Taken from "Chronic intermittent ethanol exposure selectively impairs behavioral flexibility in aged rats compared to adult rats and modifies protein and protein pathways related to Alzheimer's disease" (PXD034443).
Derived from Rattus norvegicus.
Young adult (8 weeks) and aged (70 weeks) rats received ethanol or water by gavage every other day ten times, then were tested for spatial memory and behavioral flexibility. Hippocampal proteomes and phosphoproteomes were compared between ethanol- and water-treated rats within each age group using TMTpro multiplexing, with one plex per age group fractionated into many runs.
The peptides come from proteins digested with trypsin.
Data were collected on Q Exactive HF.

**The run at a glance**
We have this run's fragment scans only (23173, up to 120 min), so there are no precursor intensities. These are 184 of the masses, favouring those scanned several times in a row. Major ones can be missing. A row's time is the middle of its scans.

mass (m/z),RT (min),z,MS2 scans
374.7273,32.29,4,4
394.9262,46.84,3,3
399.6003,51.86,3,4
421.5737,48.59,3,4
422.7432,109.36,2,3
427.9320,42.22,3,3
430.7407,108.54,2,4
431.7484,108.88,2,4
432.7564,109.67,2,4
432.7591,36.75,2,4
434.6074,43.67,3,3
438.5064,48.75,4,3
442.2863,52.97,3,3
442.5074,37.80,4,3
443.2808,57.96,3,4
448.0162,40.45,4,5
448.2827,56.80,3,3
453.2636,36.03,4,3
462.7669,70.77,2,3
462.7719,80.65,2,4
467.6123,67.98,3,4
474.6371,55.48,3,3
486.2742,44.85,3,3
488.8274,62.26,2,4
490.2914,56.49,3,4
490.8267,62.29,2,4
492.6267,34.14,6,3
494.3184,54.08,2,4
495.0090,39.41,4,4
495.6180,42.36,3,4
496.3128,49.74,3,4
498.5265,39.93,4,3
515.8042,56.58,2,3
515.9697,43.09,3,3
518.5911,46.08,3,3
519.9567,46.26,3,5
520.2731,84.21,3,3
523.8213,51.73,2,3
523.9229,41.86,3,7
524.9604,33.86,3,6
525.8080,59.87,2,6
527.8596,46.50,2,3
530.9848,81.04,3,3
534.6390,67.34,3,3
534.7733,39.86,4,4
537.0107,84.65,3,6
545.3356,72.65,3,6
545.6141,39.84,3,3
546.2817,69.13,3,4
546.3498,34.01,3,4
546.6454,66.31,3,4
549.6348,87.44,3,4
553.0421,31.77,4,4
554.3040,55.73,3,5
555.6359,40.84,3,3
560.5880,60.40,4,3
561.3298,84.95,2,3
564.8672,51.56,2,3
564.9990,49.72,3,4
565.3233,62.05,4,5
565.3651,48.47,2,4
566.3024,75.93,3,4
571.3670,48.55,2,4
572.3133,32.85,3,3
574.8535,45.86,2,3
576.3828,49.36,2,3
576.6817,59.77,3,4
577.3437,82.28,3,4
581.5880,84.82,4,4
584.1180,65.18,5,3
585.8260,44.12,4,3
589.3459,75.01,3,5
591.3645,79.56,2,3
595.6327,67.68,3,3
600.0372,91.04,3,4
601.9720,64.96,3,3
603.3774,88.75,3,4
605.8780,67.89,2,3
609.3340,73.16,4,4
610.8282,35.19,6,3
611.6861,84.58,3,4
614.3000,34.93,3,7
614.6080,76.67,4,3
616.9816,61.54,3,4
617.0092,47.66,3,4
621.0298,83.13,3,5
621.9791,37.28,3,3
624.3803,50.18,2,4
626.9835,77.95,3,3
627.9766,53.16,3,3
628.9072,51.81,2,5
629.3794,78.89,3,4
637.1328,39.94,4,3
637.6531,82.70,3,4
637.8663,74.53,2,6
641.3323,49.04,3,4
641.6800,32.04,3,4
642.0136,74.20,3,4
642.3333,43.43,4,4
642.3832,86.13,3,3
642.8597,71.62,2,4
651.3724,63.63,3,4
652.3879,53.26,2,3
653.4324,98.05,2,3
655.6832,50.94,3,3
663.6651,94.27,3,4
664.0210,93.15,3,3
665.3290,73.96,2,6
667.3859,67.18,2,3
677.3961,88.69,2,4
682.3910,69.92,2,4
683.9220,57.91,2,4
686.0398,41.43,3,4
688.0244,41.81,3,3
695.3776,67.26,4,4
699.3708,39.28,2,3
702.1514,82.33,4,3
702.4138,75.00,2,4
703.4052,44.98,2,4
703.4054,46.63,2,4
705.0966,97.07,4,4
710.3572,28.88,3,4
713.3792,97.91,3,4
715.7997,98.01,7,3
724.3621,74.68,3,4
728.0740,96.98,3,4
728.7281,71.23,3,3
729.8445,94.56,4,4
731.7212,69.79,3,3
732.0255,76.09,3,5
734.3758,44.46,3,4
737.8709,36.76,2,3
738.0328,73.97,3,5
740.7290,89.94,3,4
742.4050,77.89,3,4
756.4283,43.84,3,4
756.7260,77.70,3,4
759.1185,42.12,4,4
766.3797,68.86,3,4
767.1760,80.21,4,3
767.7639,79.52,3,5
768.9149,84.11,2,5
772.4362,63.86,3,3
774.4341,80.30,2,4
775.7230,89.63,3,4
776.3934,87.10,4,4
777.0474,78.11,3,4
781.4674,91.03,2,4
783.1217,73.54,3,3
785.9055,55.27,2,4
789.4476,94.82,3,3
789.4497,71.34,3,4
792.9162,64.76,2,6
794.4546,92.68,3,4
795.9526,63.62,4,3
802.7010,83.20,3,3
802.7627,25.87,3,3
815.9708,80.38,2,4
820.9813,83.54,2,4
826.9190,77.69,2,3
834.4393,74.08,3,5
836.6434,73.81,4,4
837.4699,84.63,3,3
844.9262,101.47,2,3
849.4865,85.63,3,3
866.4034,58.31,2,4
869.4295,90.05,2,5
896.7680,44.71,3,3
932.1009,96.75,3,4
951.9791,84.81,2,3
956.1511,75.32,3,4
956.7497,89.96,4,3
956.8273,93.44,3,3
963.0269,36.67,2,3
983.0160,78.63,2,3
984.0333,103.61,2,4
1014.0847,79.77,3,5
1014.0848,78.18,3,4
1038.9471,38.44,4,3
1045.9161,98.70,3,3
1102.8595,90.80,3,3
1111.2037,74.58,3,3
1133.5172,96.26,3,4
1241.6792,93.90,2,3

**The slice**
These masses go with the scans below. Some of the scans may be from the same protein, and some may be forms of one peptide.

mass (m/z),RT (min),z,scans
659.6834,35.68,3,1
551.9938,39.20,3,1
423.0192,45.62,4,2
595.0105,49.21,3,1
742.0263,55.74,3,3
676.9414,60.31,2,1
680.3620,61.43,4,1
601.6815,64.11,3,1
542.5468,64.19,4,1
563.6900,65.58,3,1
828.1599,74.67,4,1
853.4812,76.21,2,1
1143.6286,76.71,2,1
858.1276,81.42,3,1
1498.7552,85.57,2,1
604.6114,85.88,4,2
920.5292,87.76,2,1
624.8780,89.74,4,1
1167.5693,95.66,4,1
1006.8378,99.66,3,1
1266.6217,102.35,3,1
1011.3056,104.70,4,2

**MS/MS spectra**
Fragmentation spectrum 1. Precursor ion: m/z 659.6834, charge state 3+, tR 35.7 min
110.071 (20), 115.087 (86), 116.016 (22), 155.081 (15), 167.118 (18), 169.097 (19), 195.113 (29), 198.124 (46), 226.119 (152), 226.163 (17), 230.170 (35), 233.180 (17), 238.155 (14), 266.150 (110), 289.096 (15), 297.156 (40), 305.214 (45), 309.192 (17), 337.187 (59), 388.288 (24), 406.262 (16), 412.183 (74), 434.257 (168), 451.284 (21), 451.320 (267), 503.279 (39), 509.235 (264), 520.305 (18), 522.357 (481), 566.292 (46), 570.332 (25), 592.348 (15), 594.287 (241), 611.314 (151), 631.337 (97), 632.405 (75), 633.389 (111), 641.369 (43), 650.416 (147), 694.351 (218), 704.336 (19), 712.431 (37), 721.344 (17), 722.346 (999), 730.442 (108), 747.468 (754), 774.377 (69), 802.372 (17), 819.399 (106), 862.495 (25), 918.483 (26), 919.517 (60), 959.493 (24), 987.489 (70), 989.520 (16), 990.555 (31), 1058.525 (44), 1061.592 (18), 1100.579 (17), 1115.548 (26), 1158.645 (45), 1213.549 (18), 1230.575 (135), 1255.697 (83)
Ions assigned: 451.320 (y1) | 226.163 (y1²⁺) | 522.357 (y2) | 650.416 (y3) | 747.468 (y4) | 862.495 (y5) | 919.517 (y6) | 990.555 (y7) | 1061.592 (y8) | 1158.645 (y9) | 1255.697 (y10) | 434.257 (b1) | 594.287 (b2) | 722.346 (b3) | 819.399 (b4) | 987.489 (b6) | 1058.525 (b7) | 1115.548 (b8) | 1230.575 (b9) | 632.405 (y3-H2O) | 633.389 (y3-NH3) | 730.442 (y4-NH3) | 704.336 (b3-H2O) | 802.372 (b4-NH3) | 1213.549 (b9-NH3) | 406.262 (a1) | 566.292 (a2) | 694.351 (a3) | 959.493 (a6) | 167.118 (PP-CO internal) | 169.097 (PA internal) | 195.113 (PP internal) | 198.124 (QP-CO internal) | 226.119 (QP internal) | 266.150 (PPA internal) | 289.096 (C[+57.0215]Q internal) | 297.156 (PQA internal) | 337.187 (PPAA internal) | 412.183 (DPQA internal) | 509.235 (PPAAGD internal) | 305.214 (tag ion)
Suggested sequence: [+304.2071]-EC[+57.0215]QPPAAGDPQAK[+304.2071]
Probability: 99%

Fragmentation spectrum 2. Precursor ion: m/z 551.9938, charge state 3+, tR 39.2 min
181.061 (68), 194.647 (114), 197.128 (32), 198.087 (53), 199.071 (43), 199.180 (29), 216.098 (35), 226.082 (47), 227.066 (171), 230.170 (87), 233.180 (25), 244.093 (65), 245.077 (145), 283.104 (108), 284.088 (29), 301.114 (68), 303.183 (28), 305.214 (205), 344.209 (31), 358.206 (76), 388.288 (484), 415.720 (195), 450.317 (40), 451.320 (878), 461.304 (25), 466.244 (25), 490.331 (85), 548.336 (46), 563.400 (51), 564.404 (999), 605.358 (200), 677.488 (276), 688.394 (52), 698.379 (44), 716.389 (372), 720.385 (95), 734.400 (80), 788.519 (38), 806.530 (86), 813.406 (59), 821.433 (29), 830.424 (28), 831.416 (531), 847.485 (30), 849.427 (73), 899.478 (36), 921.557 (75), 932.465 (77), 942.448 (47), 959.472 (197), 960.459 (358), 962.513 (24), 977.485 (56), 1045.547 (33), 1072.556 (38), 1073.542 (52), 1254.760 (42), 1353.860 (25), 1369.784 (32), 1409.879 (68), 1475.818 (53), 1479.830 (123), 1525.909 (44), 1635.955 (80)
Ions assigned: 451.320 (y1) | 564.404 (y2) | 677.488 (y3) | 806.530 (y4) | 921.557 (y5) | 1353.860 (y6) | 1525.909 (y8) | 244.093 (b2) | 301.114 (b3) | 977.485 (b6) | 788.519 (y4-H2O) | 226.082 (b2-H2O) | 227.066 (b2-NH3) | 283.104 (b3-H2O) | 284.088 (b3-NH3) | 716.389 (b4-NH3) | 358.206 (b4-H2O²⁺) | 831.416 (b5-NH3) | 415.720 (b5-H2O²⁺) | 959.472 (b6-H2O) | 960.459 (b6-NH3) | 1072.556 (b7-H2O) | 1073.542 (b7-NH3) | 216.098 (a2) | 245.077 (DE internal) | 490.331 (GK[+304.2071] internal) | 548.336 (K[+304.2071]D internal) | 605.358 (DGK[+304.2071] internal) | 720.385 (DGK[+304.2071]D internal) | 734.400 (GK[+304.2071]DE internal) | 305.214 (tag ion)
Suggested sequence: QDGK[+304.2071]DEIIK[+304.2071]
Probability: 99%

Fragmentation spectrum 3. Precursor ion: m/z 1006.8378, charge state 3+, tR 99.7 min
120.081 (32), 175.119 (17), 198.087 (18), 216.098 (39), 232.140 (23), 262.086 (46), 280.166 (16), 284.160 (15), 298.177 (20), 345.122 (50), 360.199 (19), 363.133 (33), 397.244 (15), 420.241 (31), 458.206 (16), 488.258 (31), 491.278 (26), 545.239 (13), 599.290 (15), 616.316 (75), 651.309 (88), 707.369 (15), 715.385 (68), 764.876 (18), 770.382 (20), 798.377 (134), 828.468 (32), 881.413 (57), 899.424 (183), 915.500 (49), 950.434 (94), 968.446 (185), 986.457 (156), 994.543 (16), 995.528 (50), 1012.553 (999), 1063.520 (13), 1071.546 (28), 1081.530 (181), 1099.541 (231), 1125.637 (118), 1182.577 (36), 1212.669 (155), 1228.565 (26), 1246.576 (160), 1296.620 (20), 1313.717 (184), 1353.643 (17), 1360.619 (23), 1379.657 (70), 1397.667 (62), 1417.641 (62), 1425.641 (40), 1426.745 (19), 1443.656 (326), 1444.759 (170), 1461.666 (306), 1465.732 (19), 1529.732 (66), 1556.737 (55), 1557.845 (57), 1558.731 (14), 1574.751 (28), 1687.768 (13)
Ions assigned: 175.119 (y1) | 232.140 (y2) | 360.199 (y3) | 488.258 (y4) | 616.316 (y5) | 715.385 (y6) | 828.468 (y7) | 915.500 (y8) | 1012.553 (y9) | 1125.637 (y10) | 1212.669 (y11) | 1313.717 (y12) | 1444.759 (y13) | 1557.845 (y14) | 420.241 (b1) | 491.278 (b2) | 651.309 (b3) | 798.377 (b4) | 899.424 (b5) | 986.457 (b6) | 1099.541 (b7) | 1246.576 (b8) | 1360.619 (b9) | 1461.666 (b10) | 1574.751 (b11) | 599.290 (y5-NH3) | 994.543 (y9-H2O) | 995.528 (y9-NH3) | 1426.745 (y13-H2O) | 881.413 (b5-H2O) | 968.446 (b6-H2O) | 1081.530 (b7-H2O) | 1182.577 (b8-CH4SO) | 1228.565 (b8-H2O) | 1296.620 (b9-CH4SO) | 1397.667 (b10-CH4SO) | 1443.656 (b10-H2O) | 1556.737 (b11-H2O) | 1687.768 (b12-H2O) | 770.382 (a4) | 1071.546 (a7) | 198.087 (NT-H2O internal) | 216.098 (NT internal) | 262.086 (M[+15.9949]N internal) | 280.166 (SLP-H2O internal) | 298.177 (SLP internal) | 345.122 (M[+15.9949]NT-H2O internal) | 363.133 (M[+15.9949]NT internal) | 397.244 (PSLV internal) | 120.081 (immonium F)
Suggested sequence: [+304.2071]-DAC[+57.0215]FTSLM[+15.9949]NTLMTSLPSLVQQQGR
Probability: 99%

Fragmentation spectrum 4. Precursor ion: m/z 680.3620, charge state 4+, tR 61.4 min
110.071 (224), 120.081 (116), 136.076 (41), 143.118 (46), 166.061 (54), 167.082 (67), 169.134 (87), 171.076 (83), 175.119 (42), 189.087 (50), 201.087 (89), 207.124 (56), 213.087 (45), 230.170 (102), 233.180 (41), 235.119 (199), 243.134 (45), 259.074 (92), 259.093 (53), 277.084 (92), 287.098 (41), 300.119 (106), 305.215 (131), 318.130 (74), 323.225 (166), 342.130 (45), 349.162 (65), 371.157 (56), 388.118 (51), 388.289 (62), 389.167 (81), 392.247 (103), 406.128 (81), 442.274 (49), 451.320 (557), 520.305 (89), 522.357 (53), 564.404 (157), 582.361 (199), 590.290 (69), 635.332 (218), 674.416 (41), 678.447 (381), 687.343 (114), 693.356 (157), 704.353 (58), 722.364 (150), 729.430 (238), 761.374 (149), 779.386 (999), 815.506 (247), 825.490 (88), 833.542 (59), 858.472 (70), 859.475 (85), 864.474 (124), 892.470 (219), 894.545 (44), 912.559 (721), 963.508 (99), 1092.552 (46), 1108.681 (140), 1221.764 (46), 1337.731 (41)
Ions assigned: 451.320 (y1) | 564.404 (y2) | 678.447 (y3) | 815.506 (y4) | 912.559 (y5) | 1108.681 (y7) | 1221.764 (y8) | 392.247 (b1) | 520.305 (b2) | 635.332 (b3) | 722.364 (b4) | 779.386 (b5) | 892.470 (b6) | 963.508 (b7) | 1092.552 (b8) | 704.353 (b4-H2O) | 761.374 (b5-H2O) | 864.474 (a6) | 201.087 (AE internal) | 207.124 (PH-CO internal) | 235.119 (PH internal) | 243.134 (EL internal) | 259.074 (EM[+15.9949]-H2O internal) | 259.093 (EE internal) | 277.084 (EM[+15.9949] internal) | 349.162 (PHN internal) | 388.118 (EM[+15.9949]E-H2O internal) | 406.128 (EM[+15.9949]E internal) | 110.071 (immonium H) | 305.215 (tag ion)
Suggested sequence: [+304.2071]-SQDSGIAEM[+15.9949]EELPVPHNIK[+304.2071]
Probability: 99%

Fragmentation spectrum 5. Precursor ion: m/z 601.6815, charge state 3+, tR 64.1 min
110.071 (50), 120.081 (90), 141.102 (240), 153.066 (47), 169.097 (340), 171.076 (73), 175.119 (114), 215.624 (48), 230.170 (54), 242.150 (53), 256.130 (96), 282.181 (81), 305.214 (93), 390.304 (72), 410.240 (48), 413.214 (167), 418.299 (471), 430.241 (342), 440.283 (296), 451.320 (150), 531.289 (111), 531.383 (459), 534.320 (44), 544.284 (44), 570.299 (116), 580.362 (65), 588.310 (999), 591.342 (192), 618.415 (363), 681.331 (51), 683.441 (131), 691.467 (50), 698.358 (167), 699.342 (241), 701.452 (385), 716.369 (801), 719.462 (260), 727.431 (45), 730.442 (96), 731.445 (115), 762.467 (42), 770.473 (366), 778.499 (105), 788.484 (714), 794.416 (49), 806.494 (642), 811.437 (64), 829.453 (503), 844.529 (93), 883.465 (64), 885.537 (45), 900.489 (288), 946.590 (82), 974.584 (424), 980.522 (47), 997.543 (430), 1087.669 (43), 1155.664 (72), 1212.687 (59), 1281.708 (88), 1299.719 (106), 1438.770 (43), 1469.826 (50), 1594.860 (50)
Ions assigned: 175.119 (y1) | 430.241 (y4) | 215.624 (y4²⁺) | 531.289 (y5) | 588.310 (y6) | 716.369 (y7) | 829.453 (y8) | 900.489 (y9) | 997.543 (y10) | 418.299 (b1) | 531.383 (b2) | 618.415 (b3) | 719.462 (b4) | 806.494 (b5) | 974.584 (b7) | 1087.669 (b8) | 413.214 (y4-NH3) | 570.299 (y6-H2O) | 698.358 (y7-H2O) | 699.342 (y7-NH3) | 811.437 (y8-H2O) | 883.465 (y9-NH3) | 980.522 (y10-NH3) | 701.452 (b4-H2O) | 788.484 (b5-H2O) | 885.537 (b6-H2O) | 390.304 (a1) | 691.467 (a4) | 778.499 (a5) | 946.590 (a7) | 141.102 (PA-CO internal) | 169.097 (PA internal) | 242.150 (LQ internal) | 256.130 (SPA internal) | 282.181 (PAL internal) | 410.240 (PALQ internal) | 305.214 (tag ion)
Suggested sequence: [+304.2071]-LLSTSPALQGTPASR
Probability: 99%

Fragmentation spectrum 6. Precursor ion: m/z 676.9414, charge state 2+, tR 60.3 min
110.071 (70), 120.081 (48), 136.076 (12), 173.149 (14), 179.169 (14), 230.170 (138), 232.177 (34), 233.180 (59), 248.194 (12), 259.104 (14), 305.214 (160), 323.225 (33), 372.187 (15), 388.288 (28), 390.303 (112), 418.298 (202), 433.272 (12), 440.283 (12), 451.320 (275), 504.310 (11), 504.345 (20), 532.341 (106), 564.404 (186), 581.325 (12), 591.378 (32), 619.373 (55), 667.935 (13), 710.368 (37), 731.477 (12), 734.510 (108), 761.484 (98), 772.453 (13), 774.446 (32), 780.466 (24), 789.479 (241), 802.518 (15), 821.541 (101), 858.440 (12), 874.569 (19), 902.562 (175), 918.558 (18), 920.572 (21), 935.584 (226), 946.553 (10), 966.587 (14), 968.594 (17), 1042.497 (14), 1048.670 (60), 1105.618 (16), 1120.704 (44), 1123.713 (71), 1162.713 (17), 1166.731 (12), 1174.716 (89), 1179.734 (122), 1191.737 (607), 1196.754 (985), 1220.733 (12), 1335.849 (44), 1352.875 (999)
Ions assigned: 451.320 (y1) | 564.404 (y2) | 734.510 (y4) | 619.373 (b3) | 789.479 (b5) | 902.562 (b6) | 772.453 (b5-NH3) | 591.378 (a3) | 761.484 (a5) | 874.569 (a6) | 667.935 (parent-H2O²⁺) | 1352.875 (parent) | 305.214 (tag ion)
Suggested sequence: [+304.2071]-NVTVALK[+304.2071]
Probability: 30%
Lower-ranked matches: AK[+304.2071]DVAIK[+304.2071] (10%)
More than one peptide fits the precursor and some of the fragments.

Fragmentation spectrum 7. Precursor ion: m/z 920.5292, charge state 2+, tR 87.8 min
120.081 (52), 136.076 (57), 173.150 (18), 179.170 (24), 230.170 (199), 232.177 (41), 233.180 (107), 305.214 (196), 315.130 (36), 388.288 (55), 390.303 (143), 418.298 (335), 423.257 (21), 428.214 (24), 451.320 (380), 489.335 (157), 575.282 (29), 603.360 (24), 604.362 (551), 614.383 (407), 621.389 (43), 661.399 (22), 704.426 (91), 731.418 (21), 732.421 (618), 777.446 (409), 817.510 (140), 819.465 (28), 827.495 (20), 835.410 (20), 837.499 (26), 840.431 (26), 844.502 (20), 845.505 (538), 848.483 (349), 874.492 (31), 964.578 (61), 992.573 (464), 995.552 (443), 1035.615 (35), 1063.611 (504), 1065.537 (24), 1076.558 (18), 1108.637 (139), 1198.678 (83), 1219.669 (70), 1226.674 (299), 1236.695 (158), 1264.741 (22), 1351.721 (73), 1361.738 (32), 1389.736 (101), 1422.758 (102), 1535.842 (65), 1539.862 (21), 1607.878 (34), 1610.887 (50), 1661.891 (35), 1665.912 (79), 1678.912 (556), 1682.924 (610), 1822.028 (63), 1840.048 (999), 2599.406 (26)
Ions assigned: 451.320 (y1) | 614.383 (y2) | 777.446 (y3) | 848.483 (y4) | 995.552 (y5) | 1108.637 (y6) | 1236.695 (y7) | 1351.721 (y8) | 1422.758 (y9) | 418.298 (b1) | 489.335 (b2) | 604.362 (b3) | 732.421 (b4) | 845.505 (b5) | 992.573 (b6) | 1063.611 (b7) | 1226.674 (b8) | 1389.736 (b9) | 1219.669 (y7-NH3) | 827.495 (b5-H2O) | 390.303 (a1) | 704.426 (a4) | 817.510 (a5) | 964.578 (a6) | 1035.615 (a7) | 1198.678 (a8) | 1361.738 (a9) | 1840.048 (parent) | 315.130 (ADQ internal) | 428.214 (ADQI internal) | 120.081 (immonium F) | 136.076 (immonium Y) | 305.214 (tag ion)
Suggested sequence: [+304.2071]-LADQIFAYYK[+304.2071]
Probability: 99%

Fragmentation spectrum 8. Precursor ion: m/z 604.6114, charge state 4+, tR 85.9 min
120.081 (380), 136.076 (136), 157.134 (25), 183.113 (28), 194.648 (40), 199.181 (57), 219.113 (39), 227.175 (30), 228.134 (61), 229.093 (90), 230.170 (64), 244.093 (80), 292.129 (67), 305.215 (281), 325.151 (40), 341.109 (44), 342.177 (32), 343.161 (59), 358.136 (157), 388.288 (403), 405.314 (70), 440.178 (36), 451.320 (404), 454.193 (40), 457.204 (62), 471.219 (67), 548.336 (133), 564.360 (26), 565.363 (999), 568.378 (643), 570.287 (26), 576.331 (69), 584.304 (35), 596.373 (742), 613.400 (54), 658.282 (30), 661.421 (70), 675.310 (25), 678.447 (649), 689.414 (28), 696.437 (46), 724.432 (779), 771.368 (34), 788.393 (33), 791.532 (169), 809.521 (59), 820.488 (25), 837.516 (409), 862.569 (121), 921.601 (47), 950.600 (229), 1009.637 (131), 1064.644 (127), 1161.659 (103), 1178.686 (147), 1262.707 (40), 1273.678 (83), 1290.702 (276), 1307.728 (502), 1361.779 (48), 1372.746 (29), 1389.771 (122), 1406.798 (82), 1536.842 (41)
Ions assigned: 451.320 (y1) | 565.363 (y2) | 678.447 (y3) | 791.532 (y4) | 862.569 (y5) | 1009.637 (y6) | 596.373 (b2) | 724.432 (b3) | 837.516 (b4) | 950.600 (b5) | 1064.644 (b6) | 1178.686 (b7) | 1307.728 (b8) | 1406.798 (b9) | 548.336 (y2-NH3) | 661.421 (y3-NH3) | 820.488 (b4-NH3) | 1161.659 (b7-NH3) | 1290.702 (b8-NH3) | 1389.771 (b9-NH3) | 1536.842 (b10-NH3) | 405.314 (a1) | 568.378 (a2) | 696.437 (a3) | 809.521 (a4) | 199.181 (IL-CO internal) | 219.113 (FA internal) | 227.175 (IL internal) | 228.134 (LN internal) | 229.093 (NN internal) | 244.093 (NE internal) | 292.129 (YQ internal) | 325.151 (NEV-H2O internal) | 342.177 (LNN internal) | 343.161 (NEV internal) | 358.136 (NNE internal) | 457.204 (NNEV internal) | 471.219 (LNNE internal) | 120.081 (immonium F) | 136.076 (immonium Y) | 305.215 (tag ion)
Suggested sequence: K[+304.2071]YQILNNEVFAILNK[+304.2071]
Probability: 90%
Lower-ranked matches: [+304.2071]-KYQILNNEVFAILNK[+304.2071] (10%)
Same sequence; the site is what is uncertain.

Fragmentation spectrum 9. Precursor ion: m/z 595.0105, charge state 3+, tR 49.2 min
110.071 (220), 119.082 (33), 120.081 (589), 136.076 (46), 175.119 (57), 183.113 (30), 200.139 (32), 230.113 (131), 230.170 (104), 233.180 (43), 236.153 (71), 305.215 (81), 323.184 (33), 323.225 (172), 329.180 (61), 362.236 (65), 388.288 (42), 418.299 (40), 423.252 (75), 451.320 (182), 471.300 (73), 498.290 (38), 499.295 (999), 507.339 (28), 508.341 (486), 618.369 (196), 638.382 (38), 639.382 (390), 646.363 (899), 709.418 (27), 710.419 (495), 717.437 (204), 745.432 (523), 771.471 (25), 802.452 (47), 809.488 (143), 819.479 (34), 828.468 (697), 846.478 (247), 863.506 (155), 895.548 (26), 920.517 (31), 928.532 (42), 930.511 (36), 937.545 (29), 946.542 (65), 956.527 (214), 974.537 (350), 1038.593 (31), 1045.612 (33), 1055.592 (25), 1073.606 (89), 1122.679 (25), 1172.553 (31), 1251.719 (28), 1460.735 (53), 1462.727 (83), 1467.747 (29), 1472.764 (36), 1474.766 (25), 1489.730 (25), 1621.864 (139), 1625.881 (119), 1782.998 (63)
Ions assigned: 451.320 (y1) | 508.341 (y2) | 639.382 (y3) | 710.419 (y4) | 809.488 (y5) | 937.545 (y6) | 1038.593 (y7) | 362.236 (b1) | 499.295 (b2) | 646.363 (b3) | 745.432 (b4) | 846.478 (b5) | 974.537 (b6) | 1073.606 (b7) | 920.517 (y6-NH3) | 828.468 (b5-H2O) | 956.527 (b6-H2O) | 1055.592 (b7-H2O) | 471.300 (a2) | 618.369 (a3) | 717.437 (a4) | 946.542 (a6) | 1045.612 (a7) | 230.113 (TQ internal) | 329.180 (VTQ internal) | 110.071 (immonium H) | 120.081 (immonium F) | 305.215 (tag ion)
Suggested sequence: [+304.2071]-GHFVTQVAMGK[+304.2071]
Probability: 99%

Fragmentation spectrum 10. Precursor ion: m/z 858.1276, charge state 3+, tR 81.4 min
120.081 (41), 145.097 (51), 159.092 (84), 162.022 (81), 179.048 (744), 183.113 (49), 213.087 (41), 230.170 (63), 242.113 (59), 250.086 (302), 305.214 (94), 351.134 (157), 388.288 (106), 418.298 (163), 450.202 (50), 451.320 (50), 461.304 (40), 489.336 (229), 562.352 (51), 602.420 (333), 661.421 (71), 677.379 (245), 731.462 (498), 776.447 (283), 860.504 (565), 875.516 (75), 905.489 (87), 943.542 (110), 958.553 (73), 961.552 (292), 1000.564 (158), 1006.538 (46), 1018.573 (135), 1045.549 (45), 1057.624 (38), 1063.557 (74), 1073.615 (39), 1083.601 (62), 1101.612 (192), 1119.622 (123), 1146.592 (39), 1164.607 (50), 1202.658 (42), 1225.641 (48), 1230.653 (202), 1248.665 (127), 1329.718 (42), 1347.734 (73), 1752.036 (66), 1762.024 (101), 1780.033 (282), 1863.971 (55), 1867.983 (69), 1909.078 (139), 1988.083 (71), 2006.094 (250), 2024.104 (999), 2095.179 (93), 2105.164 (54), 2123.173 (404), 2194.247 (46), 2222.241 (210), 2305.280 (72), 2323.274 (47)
Ions assigned: 179.048 (y1) | 250.086 (y2) | 351.134 (y3) | 450.202 (y4) | 1225.641 (y8) | 418.298 (b1) | 489.336 (b2) | 602.420 (b3) | 731.462 (b4) | 860.504 (b5) | 961.552 (b6) | 1018.573 (b7) | 1119.622 (b8) | 1248.665 (b9) | 1347.734 (b10) | 1780.033 (b11) | 1909.078 (b12) | 2024.104 (b13) | 2123.173 (b14) | 2222.241 (b15) | 2323.274 (b16) | 943.542 (b6-H2O) | 1000.564 (b7-H2O) | 1101.612 (b8-H2O) | 1230.653 (b9-H2O) | 1329.718 (b10-H2O) | 1762.024 (b11-H2O) | 2006.094 (b13-H2O) | 2105.164 (b14-H2O) | 2305.280 (b16-H2O) | 1752.036 (a11) | 2095.179 (a14) | 2194.247 (a15) | 562.352 (K[+304.2071]E internal) | 661.421 (EVK[+304.2071] internal) | 677.379 (K[+304.2071]ED internal) | 776.447 (VK[+304.2071]ED internal) | 305.214 (tag ion)
Suggested sequence: [+304.2071]-LALEETGTEVK[+304.2071]EDVVTAC[+57.0215]
Probability: 99%

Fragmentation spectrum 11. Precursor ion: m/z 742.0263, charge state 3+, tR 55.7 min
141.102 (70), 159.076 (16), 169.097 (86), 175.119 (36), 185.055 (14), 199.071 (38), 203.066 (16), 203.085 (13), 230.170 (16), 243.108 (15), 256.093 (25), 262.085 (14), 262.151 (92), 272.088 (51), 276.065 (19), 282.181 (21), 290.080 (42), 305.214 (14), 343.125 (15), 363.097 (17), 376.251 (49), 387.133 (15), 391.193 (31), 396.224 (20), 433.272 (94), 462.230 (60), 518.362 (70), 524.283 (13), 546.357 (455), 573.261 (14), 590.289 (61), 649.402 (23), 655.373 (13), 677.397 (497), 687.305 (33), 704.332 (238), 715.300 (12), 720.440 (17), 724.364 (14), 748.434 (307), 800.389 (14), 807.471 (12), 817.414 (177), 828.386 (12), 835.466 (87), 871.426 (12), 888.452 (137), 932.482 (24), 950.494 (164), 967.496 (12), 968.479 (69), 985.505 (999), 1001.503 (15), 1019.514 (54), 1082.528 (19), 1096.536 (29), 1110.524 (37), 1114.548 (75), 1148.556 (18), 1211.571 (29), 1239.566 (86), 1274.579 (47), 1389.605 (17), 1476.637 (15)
Ions assigned: 175.119 (y1) | 262.151 (y2) | 391.193 (y3) | 462.230 (y4) | 590.289 (y5) | 704.332 (y6) | 817.414 (y7) | 888.452 (y8) | 985.505 (y9) | 1114.548 (y10) | 1274.579 (y11) | 1389.605 (y12) | 1476.637 (y13) | 376.251 (b1) | 433.272 (b2) | 546.357 (b3) | 677.397 (b4) | 748.434 (b5) | 835.466 (b6) | 950.494 (b7) | 1110.524 (b8) | 1239.566 (b9) | 573.261 (y5-NH3) | 687.305 (y6-NH3) | 800.389 (y7-NH3) | 871.426 (y8-NH3) | 967.496 (y9-H2O) | 968.479 (y9-NH3) | 1096.536 (y10-H2O) | 932.482 (b7-H2O) | 518.362 (a3) | 649.402 (a4) | 720.440 (a5) | 807.471 (a6) | 1082.528 (a8) | 1211.571 (a9) | 141.102 (PA-CO internal) | 159.076 (AS internal) | 169.097 (PA internal) | 185.055 (SD-H2O internal) | 203.066 (SD internal) | 203.085 (MA internal) | 243.108 (NQ internal) | 262.085 (C[+57.0215]E-CO internal) | 276.065 (DC[+57.0215] internal) | 282.181 (PAL internal) | 290.080 (C[+57.0215]E internal) | 363.097 (SDC[+57.0215] internal) | 387.133 (C[+57.0215]EP internal) | 396.224 (PALN internal) | 524.283 (PALNQ internal) | 305.214 (tag ion)
Suggested sequence: [+304.2071]-AGIMASDC[+57.0215]EPALNQAESR
Probability: 99%

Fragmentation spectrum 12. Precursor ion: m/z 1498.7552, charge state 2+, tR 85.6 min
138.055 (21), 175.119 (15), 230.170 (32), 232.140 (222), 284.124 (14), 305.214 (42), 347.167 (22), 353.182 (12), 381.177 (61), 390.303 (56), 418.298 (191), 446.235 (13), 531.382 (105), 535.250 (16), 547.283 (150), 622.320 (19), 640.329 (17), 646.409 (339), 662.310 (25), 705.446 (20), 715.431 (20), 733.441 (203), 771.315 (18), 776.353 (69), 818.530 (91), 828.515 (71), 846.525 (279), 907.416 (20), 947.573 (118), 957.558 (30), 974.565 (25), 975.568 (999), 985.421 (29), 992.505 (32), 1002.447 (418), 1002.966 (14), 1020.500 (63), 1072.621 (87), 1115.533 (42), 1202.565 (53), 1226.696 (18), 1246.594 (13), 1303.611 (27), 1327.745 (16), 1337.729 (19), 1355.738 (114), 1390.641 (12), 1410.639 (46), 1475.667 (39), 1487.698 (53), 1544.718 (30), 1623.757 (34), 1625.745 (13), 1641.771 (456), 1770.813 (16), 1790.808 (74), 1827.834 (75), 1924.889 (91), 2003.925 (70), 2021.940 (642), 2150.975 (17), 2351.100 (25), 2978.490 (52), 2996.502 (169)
Ions assigned: 175.119 (y1) | 232.140 (y2) | 347.167 (y3) | 446.235 (y4) | 547.283 (y5) | 662.310 (y6) | 776.353 (y7) | 1002.447 (y9) | 1115.533 (y10) | 1202.565 (y11) | 1303.611 (y12) | 1390.641 (y13) | 1487.698 (y14) | 1544.718 (y15) | 1641.771 (y16) | 1770.813 (y17) | 1827.834 (y18) | 1924.889 (y19) | 2021.940 (y20) | 2150.975 (y21) | 2351.100 (y23) | 418.298 (b1) | 531.382 (b2) | 646.409 (b3) | 733.441 (b4) | 846.525 (b5) | 975.568 (b6) | 1072.621 (b7) | 1226.696 (b9) | 1355.738 (b10) | 985.421 (y9-NH3) | 1623.757 (y16-H2O) | 2003.925 (y20-H2O) | 1002.966 (y20-NH3²⁺) | 715.431 (b4-H2O) | 828.515 (b5-H2O) | 957.558 (b6-H2O) | 1337.729 (b10-H2O) | 390.303 (a1) | 705.446 (a4) | 818.530 (a5) | 947.573 (a6) | 1327.745 (a10) | 2996.502 (parent) | 284.124 (PGE internal) | 381.177 (EPPG internal) | 535.250 (PPGEPG internal) | 305.214 (tag ion)
Suggested sequence: [+304.2071]-LLDSLEPPGEPGPSTSIPENDTVDGR
Probability: 99%

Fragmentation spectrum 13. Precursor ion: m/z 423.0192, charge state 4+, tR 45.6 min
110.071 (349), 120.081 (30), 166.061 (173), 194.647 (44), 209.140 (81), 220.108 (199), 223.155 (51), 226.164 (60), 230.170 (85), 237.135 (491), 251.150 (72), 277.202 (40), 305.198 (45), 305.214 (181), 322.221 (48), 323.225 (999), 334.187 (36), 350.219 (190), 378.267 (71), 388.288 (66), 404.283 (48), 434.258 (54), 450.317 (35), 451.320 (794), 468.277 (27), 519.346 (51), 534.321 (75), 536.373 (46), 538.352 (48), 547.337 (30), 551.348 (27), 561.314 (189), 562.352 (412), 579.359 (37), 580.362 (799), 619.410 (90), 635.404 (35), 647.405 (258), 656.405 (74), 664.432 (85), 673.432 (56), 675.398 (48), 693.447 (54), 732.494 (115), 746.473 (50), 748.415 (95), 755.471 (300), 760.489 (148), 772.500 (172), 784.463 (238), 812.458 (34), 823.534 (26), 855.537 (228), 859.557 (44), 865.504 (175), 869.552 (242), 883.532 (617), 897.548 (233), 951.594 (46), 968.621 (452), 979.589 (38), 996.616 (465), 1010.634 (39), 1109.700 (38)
Ions assigned: 451.320 (y1) | 226.164 (y1²⁺) | 580.362 (y2) | 693.447 (y3) | 404.283 (b1) | 755.471 (b4) | 883.532 (b5) | 996.616 (b6) | 1109.700 (b7) | 562.352 (y2-H2O) | 979.589 (b6-NH3) | 855.537 (a5) | 968.621 (a6) | 110.071 (immonium H) | 305.214 (tag ion)
Suggested sequence: [+304.2071]-VHLTQLLEK[+304.2071]
Probability: 99%

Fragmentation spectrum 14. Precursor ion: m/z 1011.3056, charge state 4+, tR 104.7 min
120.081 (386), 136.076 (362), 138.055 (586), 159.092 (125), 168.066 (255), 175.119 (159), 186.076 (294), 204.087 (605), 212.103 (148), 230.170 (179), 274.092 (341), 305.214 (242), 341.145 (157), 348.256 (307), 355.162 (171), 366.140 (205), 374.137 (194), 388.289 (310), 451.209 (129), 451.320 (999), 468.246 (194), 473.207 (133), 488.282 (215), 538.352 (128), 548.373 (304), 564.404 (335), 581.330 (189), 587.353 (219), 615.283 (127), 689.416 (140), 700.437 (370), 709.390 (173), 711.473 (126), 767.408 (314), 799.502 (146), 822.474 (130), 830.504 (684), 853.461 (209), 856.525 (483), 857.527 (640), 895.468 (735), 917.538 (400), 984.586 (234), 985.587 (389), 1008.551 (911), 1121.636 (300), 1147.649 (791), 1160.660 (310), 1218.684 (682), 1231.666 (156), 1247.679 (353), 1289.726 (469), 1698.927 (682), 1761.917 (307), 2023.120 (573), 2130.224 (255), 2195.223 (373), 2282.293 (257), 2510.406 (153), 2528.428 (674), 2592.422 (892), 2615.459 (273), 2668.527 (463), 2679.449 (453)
Ions assigned: 175.119 (y1) | 488.282 (y4) | 587.353 (y5) | 700.437 (y6) | 799.502 (y7) | 856.525 (y8) | 984.586 (y9) | 1147.649 (y10) | 1218.684 (y11) | 1289.726 (y12) | 1761.917 (y16) | 1247.679 (y20²⁺) | 767.408 (b6) | 895.468 (b7) | 1008.551 (b8) | 1121.636 (b9) | 2130.224 (y17-CH4SO) | 355.162 (PQE internal) | 374.137 (PEM[+15.9949] internal) | 468.246 (PQEL internal) | 473.207 (PEM[+15.9949]V internal) | 581.330 (PQELL internal) | 615.283 (PEM[+15.9949]VAA internal) | 709.390 (PQELLQ internal) | 830.504 (PNSVK[+304.2071] internal) | 136.076 (immonium Y) | 159.092 (immonium W) | 305.214 (tag ion)
Suggested sequence: WPQELLQLLGSVSPNSVK[+304.2071]PEM[+15.9949]VAAYQGVLVELAR
Probability: 80%
Lower-ranked matches: WPQELLQLLGSVSPNSVK[+304.2071]P[+15.9949]EMVAAYQGVLVELAR (10%)
Same sequence; the site is what is uncertain.

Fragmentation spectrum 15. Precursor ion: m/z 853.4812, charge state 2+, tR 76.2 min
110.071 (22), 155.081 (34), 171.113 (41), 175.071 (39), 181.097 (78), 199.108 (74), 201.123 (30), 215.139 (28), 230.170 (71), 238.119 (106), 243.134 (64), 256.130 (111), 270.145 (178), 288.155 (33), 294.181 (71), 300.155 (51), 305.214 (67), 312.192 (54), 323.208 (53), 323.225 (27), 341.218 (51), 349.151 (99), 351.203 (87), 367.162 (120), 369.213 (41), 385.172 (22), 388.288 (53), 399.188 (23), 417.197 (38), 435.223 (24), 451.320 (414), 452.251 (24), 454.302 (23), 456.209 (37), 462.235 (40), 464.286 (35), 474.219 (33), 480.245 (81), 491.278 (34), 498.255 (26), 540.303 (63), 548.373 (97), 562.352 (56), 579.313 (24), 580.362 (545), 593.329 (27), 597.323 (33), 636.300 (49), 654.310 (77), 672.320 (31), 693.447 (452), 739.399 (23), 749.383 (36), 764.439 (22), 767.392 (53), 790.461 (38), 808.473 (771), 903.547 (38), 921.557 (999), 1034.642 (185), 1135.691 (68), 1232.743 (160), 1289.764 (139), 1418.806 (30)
Ions assigned: 451.320 (y1) | 580.362 (y2) | 693.447 (y3) | 808.473 (y4) | 921.557 (y5) | 1034.642 (y6) | 1135.691 (y7) | 1232.743 (y8) | 1289.764 (y9) | 1418.806 (y10) | 175.071 (b2) | 288.155 (b3) | 417.197 (b4) | 474.219 (b5) | 672.320 (b7) | 562.352 (y2-H2O) | 790.461 (y4-H2O) | 903.547 (y5-H2O) | 270.145 (b3-H2O) | 399.188 (b4-H2O) | 456.209 (b5-H2O) | 654.310 (b7-H2O) | 767.392 (b8-H2O) | 155.081 (GP internal) | 171.113 (PT-CO internal) | 181.097 (PT-H2O internal) | 199.108 (PT internal) | 201.123 (SL internal) | 215.139 (TI internal) | 238.119 (GPT-H2O internal) | 243.134 (LE internal) | 256.130 (GPT internal) | 294.181 (PTI-H2O internal) | 300.155 (LEG internal) | 312.192 (PTI internal) | 369.213 (GPTI internal) | 385.172 (EGPT internal) | 540.303 (PTILD internal) | 305.214 (tag ion)
Suggested sequence: SSLEGPTILDIEK[+304.2071]
Probability: 99%

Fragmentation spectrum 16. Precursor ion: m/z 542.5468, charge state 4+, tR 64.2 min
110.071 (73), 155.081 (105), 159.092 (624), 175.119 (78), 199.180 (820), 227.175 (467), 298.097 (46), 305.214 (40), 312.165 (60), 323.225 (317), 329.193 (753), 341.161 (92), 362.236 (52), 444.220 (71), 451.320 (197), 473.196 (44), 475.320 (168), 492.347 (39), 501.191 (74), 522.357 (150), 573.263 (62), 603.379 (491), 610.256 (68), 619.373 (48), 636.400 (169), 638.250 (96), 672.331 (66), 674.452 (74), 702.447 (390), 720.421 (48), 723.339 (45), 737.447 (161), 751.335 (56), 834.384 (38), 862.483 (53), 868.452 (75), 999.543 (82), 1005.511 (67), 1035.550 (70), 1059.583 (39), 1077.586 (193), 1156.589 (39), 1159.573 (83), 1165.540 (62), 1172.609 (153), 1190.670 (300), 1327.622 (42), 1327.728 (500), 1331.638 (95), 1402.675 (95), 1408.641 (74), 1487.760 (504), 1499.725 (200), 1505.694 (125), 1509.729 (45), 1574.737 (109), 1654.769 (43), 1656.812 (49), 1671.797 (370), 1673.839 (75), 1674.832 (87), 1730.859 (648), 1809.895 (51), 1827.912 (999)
Ions assigned: 175.119 (y1) | 329.193 (y3) | 444.220 (y4) | 573.263 (y5) | 672.331 (y6) | 862.483 (b12²⁺) | 312.165 (y3-NH3) | 868.452 (y8-H2O) | 1005.511 (y9-H2O) | 1165.540 (y10-H2O) | 1408.641 (y12-H2O) | 1505.694 (y13-H2O) | 110.071 (immonium H) | 159.092 (immonium W) | 305.214 (tag ion)
Suggested sequence: [+304.2071]-LLLPGWC[+57.0215]HLTVEDGPR
Probability: 90%
Probable co-eluting peptide: [+304.2071]-GIQVWTNAK[+304.2071], charge 3, m/z 542.33; its peaks: 451.320 (y1) | 475.320 (b2) | 522.357 (y2) | 603.379 (b3) | 636.400 (y3) | 702.447 (b4) | 737.447 (y4)

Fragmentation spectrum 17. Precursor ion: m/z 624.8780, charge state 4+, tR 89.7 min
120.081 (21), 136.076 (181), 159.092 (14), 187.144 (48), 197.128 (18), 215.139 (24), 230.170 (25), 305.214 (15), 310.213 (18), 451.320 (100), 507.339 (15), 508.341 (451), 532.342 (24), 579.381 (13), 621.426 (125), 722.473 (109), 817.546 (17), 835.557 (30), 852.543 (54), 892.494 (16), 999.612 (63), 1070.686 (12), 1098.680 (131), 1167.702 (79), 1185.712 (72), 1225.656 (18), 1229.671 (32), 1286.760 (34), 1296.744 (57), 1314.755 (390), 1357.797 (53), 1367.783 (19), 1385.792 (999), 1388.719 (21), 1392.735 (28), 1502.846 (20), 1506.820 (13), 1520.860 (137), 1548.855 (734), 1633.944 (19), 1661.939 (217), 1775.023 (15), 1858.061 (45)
Ions assigned: 451.320 (y1) | 508.341 (y2) | 621.426 (y3) | 722.473 (y4) | 835.557 (y5) | 852.543 (b2) | 999.612 (b3) | 1098.680 (b4) | 1185.712 (b5) | 1314.755 (b6) | 1385.792 (b7) | 1548.855 (b8) | 1661.939 (b9) | 1775.023 (b10) | 817.546 (y5-H2O) | 1167.702 (b5-H2O) | 1296.744 (b6-H2O) | 1367.783 (b7-H2O) | 1858.061 (b11-H2O) | 1070.686 (a4) | 1286.760 (a6) | 1357.797 (a7) | 1520.860 (a8) | 1633.944 (a9) | 187.144 (LT-CO internal) | 197.128 (LT-H2O internal) | 215.139 (LT internal) | 120.081 (immonium F) | 136.076 (immonium Y) | 305.214 (tag ion)
Suggested sequence: [+304.2071]-K[+304.2071]DFVSEAYLLTLGK[+304.2071]
Probability: 55%
Lower-ranked matches: [+304.2071]-K[+304.2071]DFVSEAYLITLGK[+304.2071] (45%)
These differ only by I and L, which have the same mass.

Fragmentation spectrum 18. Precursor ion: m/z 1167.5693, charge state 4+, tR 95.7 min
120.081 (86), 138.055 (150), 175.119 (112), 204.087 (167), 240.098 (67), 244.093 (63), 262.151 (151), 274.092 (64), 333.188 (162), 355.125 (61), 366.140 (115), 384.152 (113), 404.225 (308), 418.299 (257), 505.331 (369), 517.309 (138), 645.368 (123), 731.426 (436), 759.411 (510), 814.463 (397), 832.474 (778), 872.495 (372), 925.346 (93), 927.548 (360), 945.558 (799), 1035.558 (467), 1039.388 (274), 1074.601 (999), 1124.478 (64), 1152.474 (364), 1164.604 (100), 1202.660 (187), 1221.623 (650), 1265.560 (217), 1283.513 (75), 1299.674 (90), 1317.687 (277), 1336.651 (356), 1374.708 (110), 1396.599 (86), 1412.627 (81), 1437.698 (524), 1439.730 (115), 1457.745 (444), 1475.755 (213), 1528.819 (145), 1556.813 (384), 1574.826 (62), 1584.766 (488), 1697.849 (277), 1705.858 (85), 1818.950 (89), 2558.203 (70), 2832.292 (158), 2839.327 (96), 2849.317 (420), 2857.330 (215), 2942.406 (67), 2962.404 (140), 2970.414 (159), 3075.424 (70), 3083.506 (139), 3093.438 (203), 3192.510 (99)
Ions assigned: 175.119 (y1) | 262.151 (y2) | 333.188 (y3) | 404.225 (y4) | 517.309 (y5) | 645.368 (y6) | 759.411 (y7) | 872.495 (y8) | 1035.558 (y9) | 1164.604 (y10) | 1221.623 (y11) | 1336.651 (y12) | 1437.698 (y13) | 1584.766 (y14) | 1697.849 (y15) | 2849.317 (y25) | 2962.404 (y26) | 3093.438 (y27) | 3192.510 (y28) | 418.299 (b1) | 505.331 (b2) | 731.426 (b4) | 832.474 (b5) | 945.558 (b6) | 1074.601 (b7) | 1202.660 (b8) | 1317.687 (b9) | 1374.708 (b10) | 1475.755 (b11) | 1574.826 (b12) | 1705.858 (b13) | 1818.950 (b14) | 2558.203 (b20) | 2857.330 (b23) | 2970.414 (b24) | 3083.506 (b25) | 2832.292 (y25-NH3) | 3075.424 (y27-H2O) | 814.463 (b5-H2O) | 927.548 (b6-H2O) | 1299.674 (b9-H2O) | 1457.745 (b11-H2O) | 1556.813 (b12-H2O) | 2839.327 (b23-H2O) | 2942.406 (a24) | 244.093 (QD internal) | 120.081 (immonium F)
Suggested sequence: [+304.2071]-ISPETLEQDGTVMLPDC[+57.0215]HTEGQNILFTDGEYINQIAASR
Probability: 99%

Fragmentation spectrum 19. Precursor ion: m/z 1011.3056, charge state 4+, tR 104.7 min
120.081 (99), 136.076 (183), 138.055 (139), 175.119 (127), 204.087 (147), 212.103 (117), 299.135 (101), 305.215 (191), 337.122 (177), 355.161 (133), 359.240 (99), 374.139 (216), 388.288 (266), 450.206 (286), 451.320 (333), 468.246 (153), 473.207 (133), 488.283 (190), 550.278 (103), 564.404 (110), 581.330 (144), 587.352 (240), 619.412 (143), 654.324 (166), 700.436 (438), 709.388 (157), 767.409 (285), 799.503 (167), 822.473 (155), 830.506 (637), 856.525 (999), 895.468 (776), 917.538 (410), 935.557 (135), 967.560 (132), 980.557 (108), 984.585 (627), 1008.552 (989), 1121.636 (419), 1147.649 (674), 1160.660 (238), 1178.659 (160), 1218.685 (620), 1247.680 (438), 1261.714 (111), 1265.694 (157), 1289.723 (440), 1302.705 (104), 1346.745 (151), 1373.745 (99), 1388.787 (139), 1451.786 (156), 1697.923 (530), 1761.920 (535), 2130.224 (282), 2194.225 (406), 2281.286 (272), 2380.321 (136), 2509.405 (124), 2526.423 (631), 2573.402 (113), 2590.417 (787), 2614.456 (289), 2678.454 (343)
Ions assigned: 175.119 (y1) | 359.240 (y3) | 488.283 (y4) | 587.352 (y5) | 700.436 (y6) | 799.503 (y7) | 856.525 (y8) | 984.585 (y9) | 1147.649 (y10) | 1218.685 (y11) | 1289.723 (y12) | 1388.787 (y13) | 1761.920 (y16) | 2194.225 (y17) | 2380.321 (y19) | 1247.680 (y20²⁺) | 2678.454 (y22) | 654.324 (b5) | 767.409 (b6) | 895.468 (b7) | 1008.552 (b8) | 1121.636 (b9) | 1178.659 (b10) | 1265.694 (b11) | 1451.786 (b13) | 2281.286 (b18) | 967.560 (y9-NH3) | 1697.923 (y16-CH4SO) | 2130.224 (y17-CH4SO) | 2573.402 (y21-H2O) | 2614.456 (y22-CH4SO) | 1346.745 (b12-H2O) | 2590.417 (b21-CH4SO) | 980.557 (a8) | 212.103 (PN internal) | 299.135 (SPN internal) | 355.161 (PQE internal) | 374.139 (PEM[+15.9949] internal) | 468.246 (PQEL internal) | 473.207 (PEM[+15.9949]V internal) | 581.330 (PQELL internal) | 619.412 (SVK[+304.2071] internal) | 709.388 (PQELLQ internal) | 830.506 (PNSVK[+304.2071] internal) | 136.076 (immonium Y) | 305.215 (tag ion)
Suggested sequence: WPQELLQLLGSVSPNSVK[+304.2071]PEM[+15.9949]VAAYQGVLVELAR
Probability: 85%
Lower-ranked matches: WPQELLQLLGSVSPNSVK[+304.2071]P[+15.9949]EMVAAYQGVLVELAR (10%)
Same sequence; the site is what is uncertain.

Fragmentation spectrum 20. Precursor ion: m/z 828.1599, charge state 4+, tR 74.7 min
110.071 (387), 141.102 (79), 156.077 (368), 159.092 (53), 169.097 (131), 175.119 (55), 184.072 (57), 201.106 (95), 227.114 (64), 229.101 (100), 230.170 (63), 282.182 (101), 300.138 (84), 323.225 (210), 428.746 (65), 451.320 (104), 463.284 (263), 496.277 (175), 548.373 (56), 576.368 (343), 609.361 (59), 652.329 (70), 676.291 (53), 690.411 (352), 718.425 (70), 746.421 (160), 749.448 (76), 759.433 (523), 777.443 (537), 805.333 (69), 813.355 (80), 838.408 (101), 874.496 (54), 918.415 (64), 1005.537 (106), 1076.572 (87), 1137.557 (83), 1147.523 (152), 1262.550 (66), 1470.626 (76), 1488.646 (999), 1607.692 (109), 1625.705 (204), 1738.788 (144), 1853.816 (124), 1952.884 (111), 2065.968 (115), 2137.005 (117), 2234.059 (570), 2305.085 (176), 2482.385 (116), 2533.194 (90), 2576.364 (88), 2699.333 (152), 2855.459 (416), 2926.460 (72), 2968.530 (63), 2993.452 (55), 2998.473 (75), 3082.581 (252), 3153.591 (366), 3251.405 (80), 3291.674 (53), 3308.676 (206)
Ions assigned: 175.119 (y1) | 676.291 (y5) | 805.333 (y6) | 918.415 (y7) | 1147.523 (y9) | 1262.550 (y10) | 1488.646 (y12) | 1625.705 (y13) | 813.355 (y13²⁺) | 1738.788 (y14) | 1853.816 (y15) | 1952.884 (y16) | 2065.968 (y17) | 2137.005 (y18) | 2234.059 (y19) | 2305.085 (y20) | 2533.194 (y22) | 463.284 (b2) | 576.368 (b3) | 690.411 (b4) | 777.443 (b5) | 874.496 (b6) | 1005.537 (b7) | 1076.572 (b8) | 1470.626 (y12-H2O) | 1607.692 (y13-H2O) | 759.433 (b5-H2O) | 548.373 (a3) | 749.448 (a5) | 141.102 (AP-CO internal) | 169.097 (AP internal) | 201.106 (PM-CO internal) | 229.101 (PM internal) | 282.182 (PAL internal) | 300.138 (PMA internal) | 496.277 (PALVD internal) | 609.361 (PALVDI internal) | 110.071 (immonium H)
Suggested sequence: [+304.2071]-SAINSPMAPALVDIHPEDTQLEENEER
Probability: 99%

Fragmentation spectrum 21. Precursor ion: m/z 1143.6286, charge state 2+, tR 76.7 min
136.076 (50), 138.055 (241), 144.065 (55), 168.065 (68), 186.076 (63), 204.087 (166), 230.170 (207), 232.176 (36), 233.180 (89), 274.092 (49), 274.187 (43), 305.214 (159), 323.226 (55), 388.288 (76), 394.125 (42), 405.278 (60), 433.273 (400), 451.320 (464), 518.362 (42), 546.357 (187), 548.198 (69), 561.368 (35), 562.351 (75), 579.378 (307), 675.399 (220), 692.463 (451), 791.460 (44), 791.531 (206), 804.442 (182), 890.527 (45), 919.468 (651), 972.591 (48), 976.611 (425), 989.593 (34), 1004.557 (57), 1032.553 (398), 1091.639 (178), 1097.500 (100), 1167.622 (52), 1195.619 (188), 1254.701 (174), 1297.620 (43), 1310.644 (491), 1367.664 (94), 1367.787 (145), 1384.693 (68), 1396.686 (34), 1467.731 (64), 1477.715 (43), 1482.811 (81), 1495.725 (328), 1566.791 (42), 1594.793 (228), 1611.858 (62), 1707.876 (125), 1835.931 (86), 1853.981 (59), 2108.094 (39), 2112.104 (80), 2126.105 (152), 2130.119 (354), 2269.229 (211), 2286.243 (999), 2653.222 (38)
Ions assigned: 451.320 (y1) | 579.378 (y2) | 692.463 (y3) | 791.531 (y4) | 976.611 (y6) | 1091.639 (y7) | 1254.701 (y8) | 1367.787 (y9) | 1482.811 (y10) | 1611.858 (y11) | 1853.981 (y13) | 433.273 (b1) | 546.357 (b2) | 675.399 (b3) | 804.442 (b4) | 919.468 (b5) | 1032.553 (b6) | 1195.619 (b7) | 1310.644 (b8) | 1367.664 (b9) | 1495.725 (b10) | 1594.793 (b11) | 1707.876 (b12) | 1835.931 (b13) | 561.368 (y2-H2O) | 562.351 (y2-NH3) | 1477.715 (b10-H2O) | 405.278 (a1) | 518.362 (a2) | 1004.557 (a6) | 1167.622 (a7) | 1467.731 (a10) | 1566.791 (a11) | 2286.243 (parent) | 136.076 (immonium Y) | 305.214 (tag ion)
Suggested sequence: [+304.2071]-QLEEDLYDGQVLQK[+304.2071]
Probability: 99%

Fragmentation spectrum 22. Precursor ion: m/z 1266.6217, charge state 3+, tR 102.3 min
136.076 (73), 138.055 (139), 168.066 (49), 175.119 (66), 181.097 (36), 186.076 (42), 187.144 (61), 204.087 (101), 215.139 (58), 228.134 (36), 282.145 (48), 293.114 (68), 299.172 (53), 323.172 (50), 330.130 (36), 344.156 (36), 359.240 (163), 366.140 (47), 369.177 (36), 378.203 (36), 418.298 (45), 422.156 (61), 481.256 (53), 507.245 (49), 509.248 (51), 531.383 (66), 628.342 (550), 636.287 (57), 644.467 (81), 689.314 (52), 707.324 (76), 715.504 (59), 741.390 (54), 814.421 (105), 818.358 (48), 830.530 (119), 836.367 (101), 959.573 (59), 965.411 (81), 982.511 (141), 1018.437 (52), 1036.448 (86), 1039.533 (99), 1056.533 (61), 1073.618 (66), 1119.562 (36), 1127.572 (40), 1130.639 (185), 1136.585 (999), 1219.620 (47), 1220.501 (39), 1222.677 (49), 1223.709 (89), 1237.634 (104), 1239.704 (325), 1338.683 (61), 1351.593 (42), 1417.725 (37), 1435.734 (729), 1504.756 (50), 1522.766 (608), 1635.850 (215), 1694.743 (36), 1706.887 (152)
Ions assigned: 175.119 (y1) | 359.240 (y3) | 628.342 (y6) | 814.421 (y7) | 982.511 (y9) | 1039.533 (y10) | 1136.585 (y11) | 1237.634 (y12) | 1338.683 (y13) | 1435.734 (y14) | 1522.766 (y15) | 1635.850 (y16) | 1706.887 (y17) | 215.139 (b2) | 378.203 (b3) | 507.245 (b4) | 636.287 (b5) | 707.324 (b6) | 836.367 (b7) | 965.411 (b8) | 1036.448 (b9) | 1351.593 (b12) | 1694.743 (b15) | 1119.562 (y11-NH3) | 1219.620 (y12-H2O) | 1417.725 (y14-H2O) | 1504.756 (y15-H2O) | 689.314 (b6-H2O) | 818.358 (b7-H2O) | 1018.437 (b9-H2O) | 1220.501 (b11-H2O) | 187.144 (a2) | 228.134 (QV internal) | 293.114 (YE internal) | 299.172 (QVA internal) | 323.172 (PGPA internal) | 330.130 (EEA internal) | 344.156 (SQQ internal) | 422.156 (YEE internal) | 509.248 (PGPAW internal) | 136.076 (immonium Y)
Suggested sequence: TLYEEAEEASDISQQVANLAISPTTPGPAWPGDALR
Probability: 99%

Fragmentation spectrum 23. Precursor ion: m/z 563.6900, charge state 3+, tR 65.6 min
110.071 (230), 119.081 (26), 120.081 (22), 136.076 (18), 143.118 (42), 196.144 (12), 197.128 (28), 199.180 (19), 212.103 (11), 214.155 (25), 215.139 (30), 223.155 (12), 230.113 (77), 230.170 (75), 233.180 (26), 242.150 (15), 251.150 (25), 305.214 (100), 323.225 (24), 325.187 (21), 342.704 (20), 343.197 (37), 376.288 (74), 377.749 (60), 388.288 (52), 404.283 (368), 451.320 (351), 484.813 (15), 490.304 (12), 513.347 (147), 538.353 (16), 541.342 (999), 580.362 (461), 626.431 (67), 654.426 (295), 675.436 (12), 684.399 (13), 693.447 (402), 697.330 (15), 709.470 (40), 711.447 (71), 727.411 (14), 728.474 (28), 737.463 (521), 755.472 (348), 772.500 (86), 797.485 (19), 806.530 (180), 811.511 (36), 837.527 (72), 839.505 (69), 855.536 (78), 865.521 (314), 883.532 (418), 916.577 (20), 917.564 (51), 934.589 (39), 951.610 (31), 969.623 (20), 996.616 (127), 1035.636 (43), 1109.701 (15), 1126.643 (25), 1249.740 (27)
The same neutral mass as scan 13, at another charge, but 20 min later. Recurring here: that scan's b1, b4, b5, b6, b7, y1, y2 and y3.
Ions assigned: 451.320 (y1) | 580.362 (y2) | 693.447 (y3) | 806.530 (y4) | 934.589 (y5) | 1035.636 (y6) | 404.283 (b1) | 541.342 (b2) | 654.426 (b3) | 755.472 (b4) | 883.532 (b5) | 996.616 (b6) | 1109.701 (b7) | 675.436 (y3-H2O) | 916.577 (y5-H2O) | 917.564 (y5-NH3) | 737.463 (b4-H2O) | 865.521 (b5-H2O) | 490.304 (b6-NH3²⁺) | 376.288 (a1) | 513.347 (a2) | 626.431 (a3) | 855.536 (a5) | 197.128 (LT-H2O internal) | 212.103 (TQ-H2O internal) | 214.155 (QL-CO internal) | 215.139 (LT internal) | 223.155 (HL-CO internal) | 230.113 (TQ internal) | 242.150 (QL internal) | 251.150 (HL internal) | 325.187 (LTQ-H2O internal) | 343.197 (LTQ internal) | 110.071 (immonium H) | 305.214 (tag ion)
Suggested sequence: [+304.2071]-VHLTQLLEK[+304.2071]
Probability: 99%

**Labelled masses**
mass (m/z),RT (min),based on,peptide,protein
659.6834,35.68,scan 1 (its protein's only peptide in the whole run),[+304.2071]-EC[+57.0215]QPPAAGDPQAK[+304.2071],Tbc1d9b (rests on one peptide)
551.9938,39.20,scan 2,QDGK[+304.2071]DEIIK[+304.2071],Cyfip2
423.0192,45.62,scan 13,[+304.2071]-VHLTQLLEK[+304.2071],Phyhipl
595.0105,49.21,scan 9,[+304.2071]-GHFVTQVAMGK[+304.2071],Mycbp2
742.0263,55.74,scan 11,[+304.2071]-AGIMASDC[+57.0215]EPALNQAESR,Ncdn
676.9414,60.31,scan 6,[+304.2071]-NVTVALK[+304.2071] (only a guess),-
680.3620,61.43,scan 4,[+304.2071]-SQDSGIAEM[+15.9949]EELPVPHNIK[+304.2071],Phyhipl
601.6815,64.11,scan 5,[+304.2071]-LLSTSPALQGTPASR,Ncdn
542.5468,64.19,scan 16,[+304.2071]-LLLPGWC[+57.0215]HLTVEDGPR,Ncdn
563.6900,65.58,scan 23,[+304.2071]-VHLTQLLEK[+304.2071],Phyhipl
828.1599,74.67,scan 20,[+304.2071]-SAINSPMAPALVDIHPEDTQLEENEER,Parvb
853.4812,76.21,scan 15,SSLEGPTILDIEK[+304.2071],a variant or close relative of Cyfip2
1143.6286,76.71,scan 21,[+304.2071]-QLEEDLYDGQVLQK[+304.2071],Parvb
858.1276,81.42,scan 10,[+304.2071]-LALEETGTEVK[+304.2071]EDVVTAC[+57.0215],Ncdn
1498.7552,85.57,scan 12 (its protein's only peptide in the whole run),[+304.2071]-LLDSLEPPGEPGPSTSIPENDTVDGR,Tfg (rests on one peptide)
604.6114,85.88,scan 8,K[+304.2071]YQILNNEVFAILNK[+304.2071] (site uncertain),Cyfip2
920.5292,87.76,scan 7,[+304.2071]-LADQIFAYYK[+304.2071],Cyfip2
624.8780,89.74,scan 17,[+304.2071]-K[+304.2071]DFVSEAYLLTLGK[+304.2071] (I or L uncertain),Cyfip2
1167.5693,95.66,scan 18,[+304.2071]-ISPETLEQDGTVMLPDC[+57.0215]HTEGQNILFTDGEYINQIAASR,Mycbp2
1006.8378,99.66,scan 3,[+304.2071]-DAC[+57.0215]FTSLM[+15.9949]NTLMTSLPSLVQQQGR,Ncdn
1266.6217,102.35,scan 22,TLYEEAEEASDISQQVANLAISPTTPGPAWPGDALR,Ncdn
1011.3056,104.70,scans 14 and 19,WPQELLQLLGSVSPNSVK[+304.2071]PEM[+15.9949]VAAYQGVLVELAR (site uncertain),Ncdn

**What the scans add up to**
- Scans 2, 7, 8, 15 and 17: 5 peptides of Cytoplasmic FMR1-interacting protein (Cyfip2, A0A0G2JT63) or of its close relatives.
- Scans 3, 5, 10, 11, 14, 16, 19 and 22: 7 peptides of Neurochondrin (Ncdn, O35095). These scans cover residues 15-32, 320-337, 427-478, 539-562, 579-593 and 663-696 of its 729 residues.
- Scans 4, 13 and 23: 2 peptides of Phytanoyl-CoA hydroxylase-interacting protein-like (Phyhipl, Q6AYN4). These scans cover residues 38-56 and 163-171 of its 375 residues.
- Scans 9 and 18: 2 peptides of RCR-type E3 ubiquitin transferase (Mycbp2, A0A8I6A2N3). These scans cover residues 554-592 and 796-806 of its 4865 residues.
- Scans 20 and 21: 2 peptides of Parvin, beta (Parvb, A0A8I5Y6N4). These scans cover residues 76-102 and 139-152 of its 393 residues.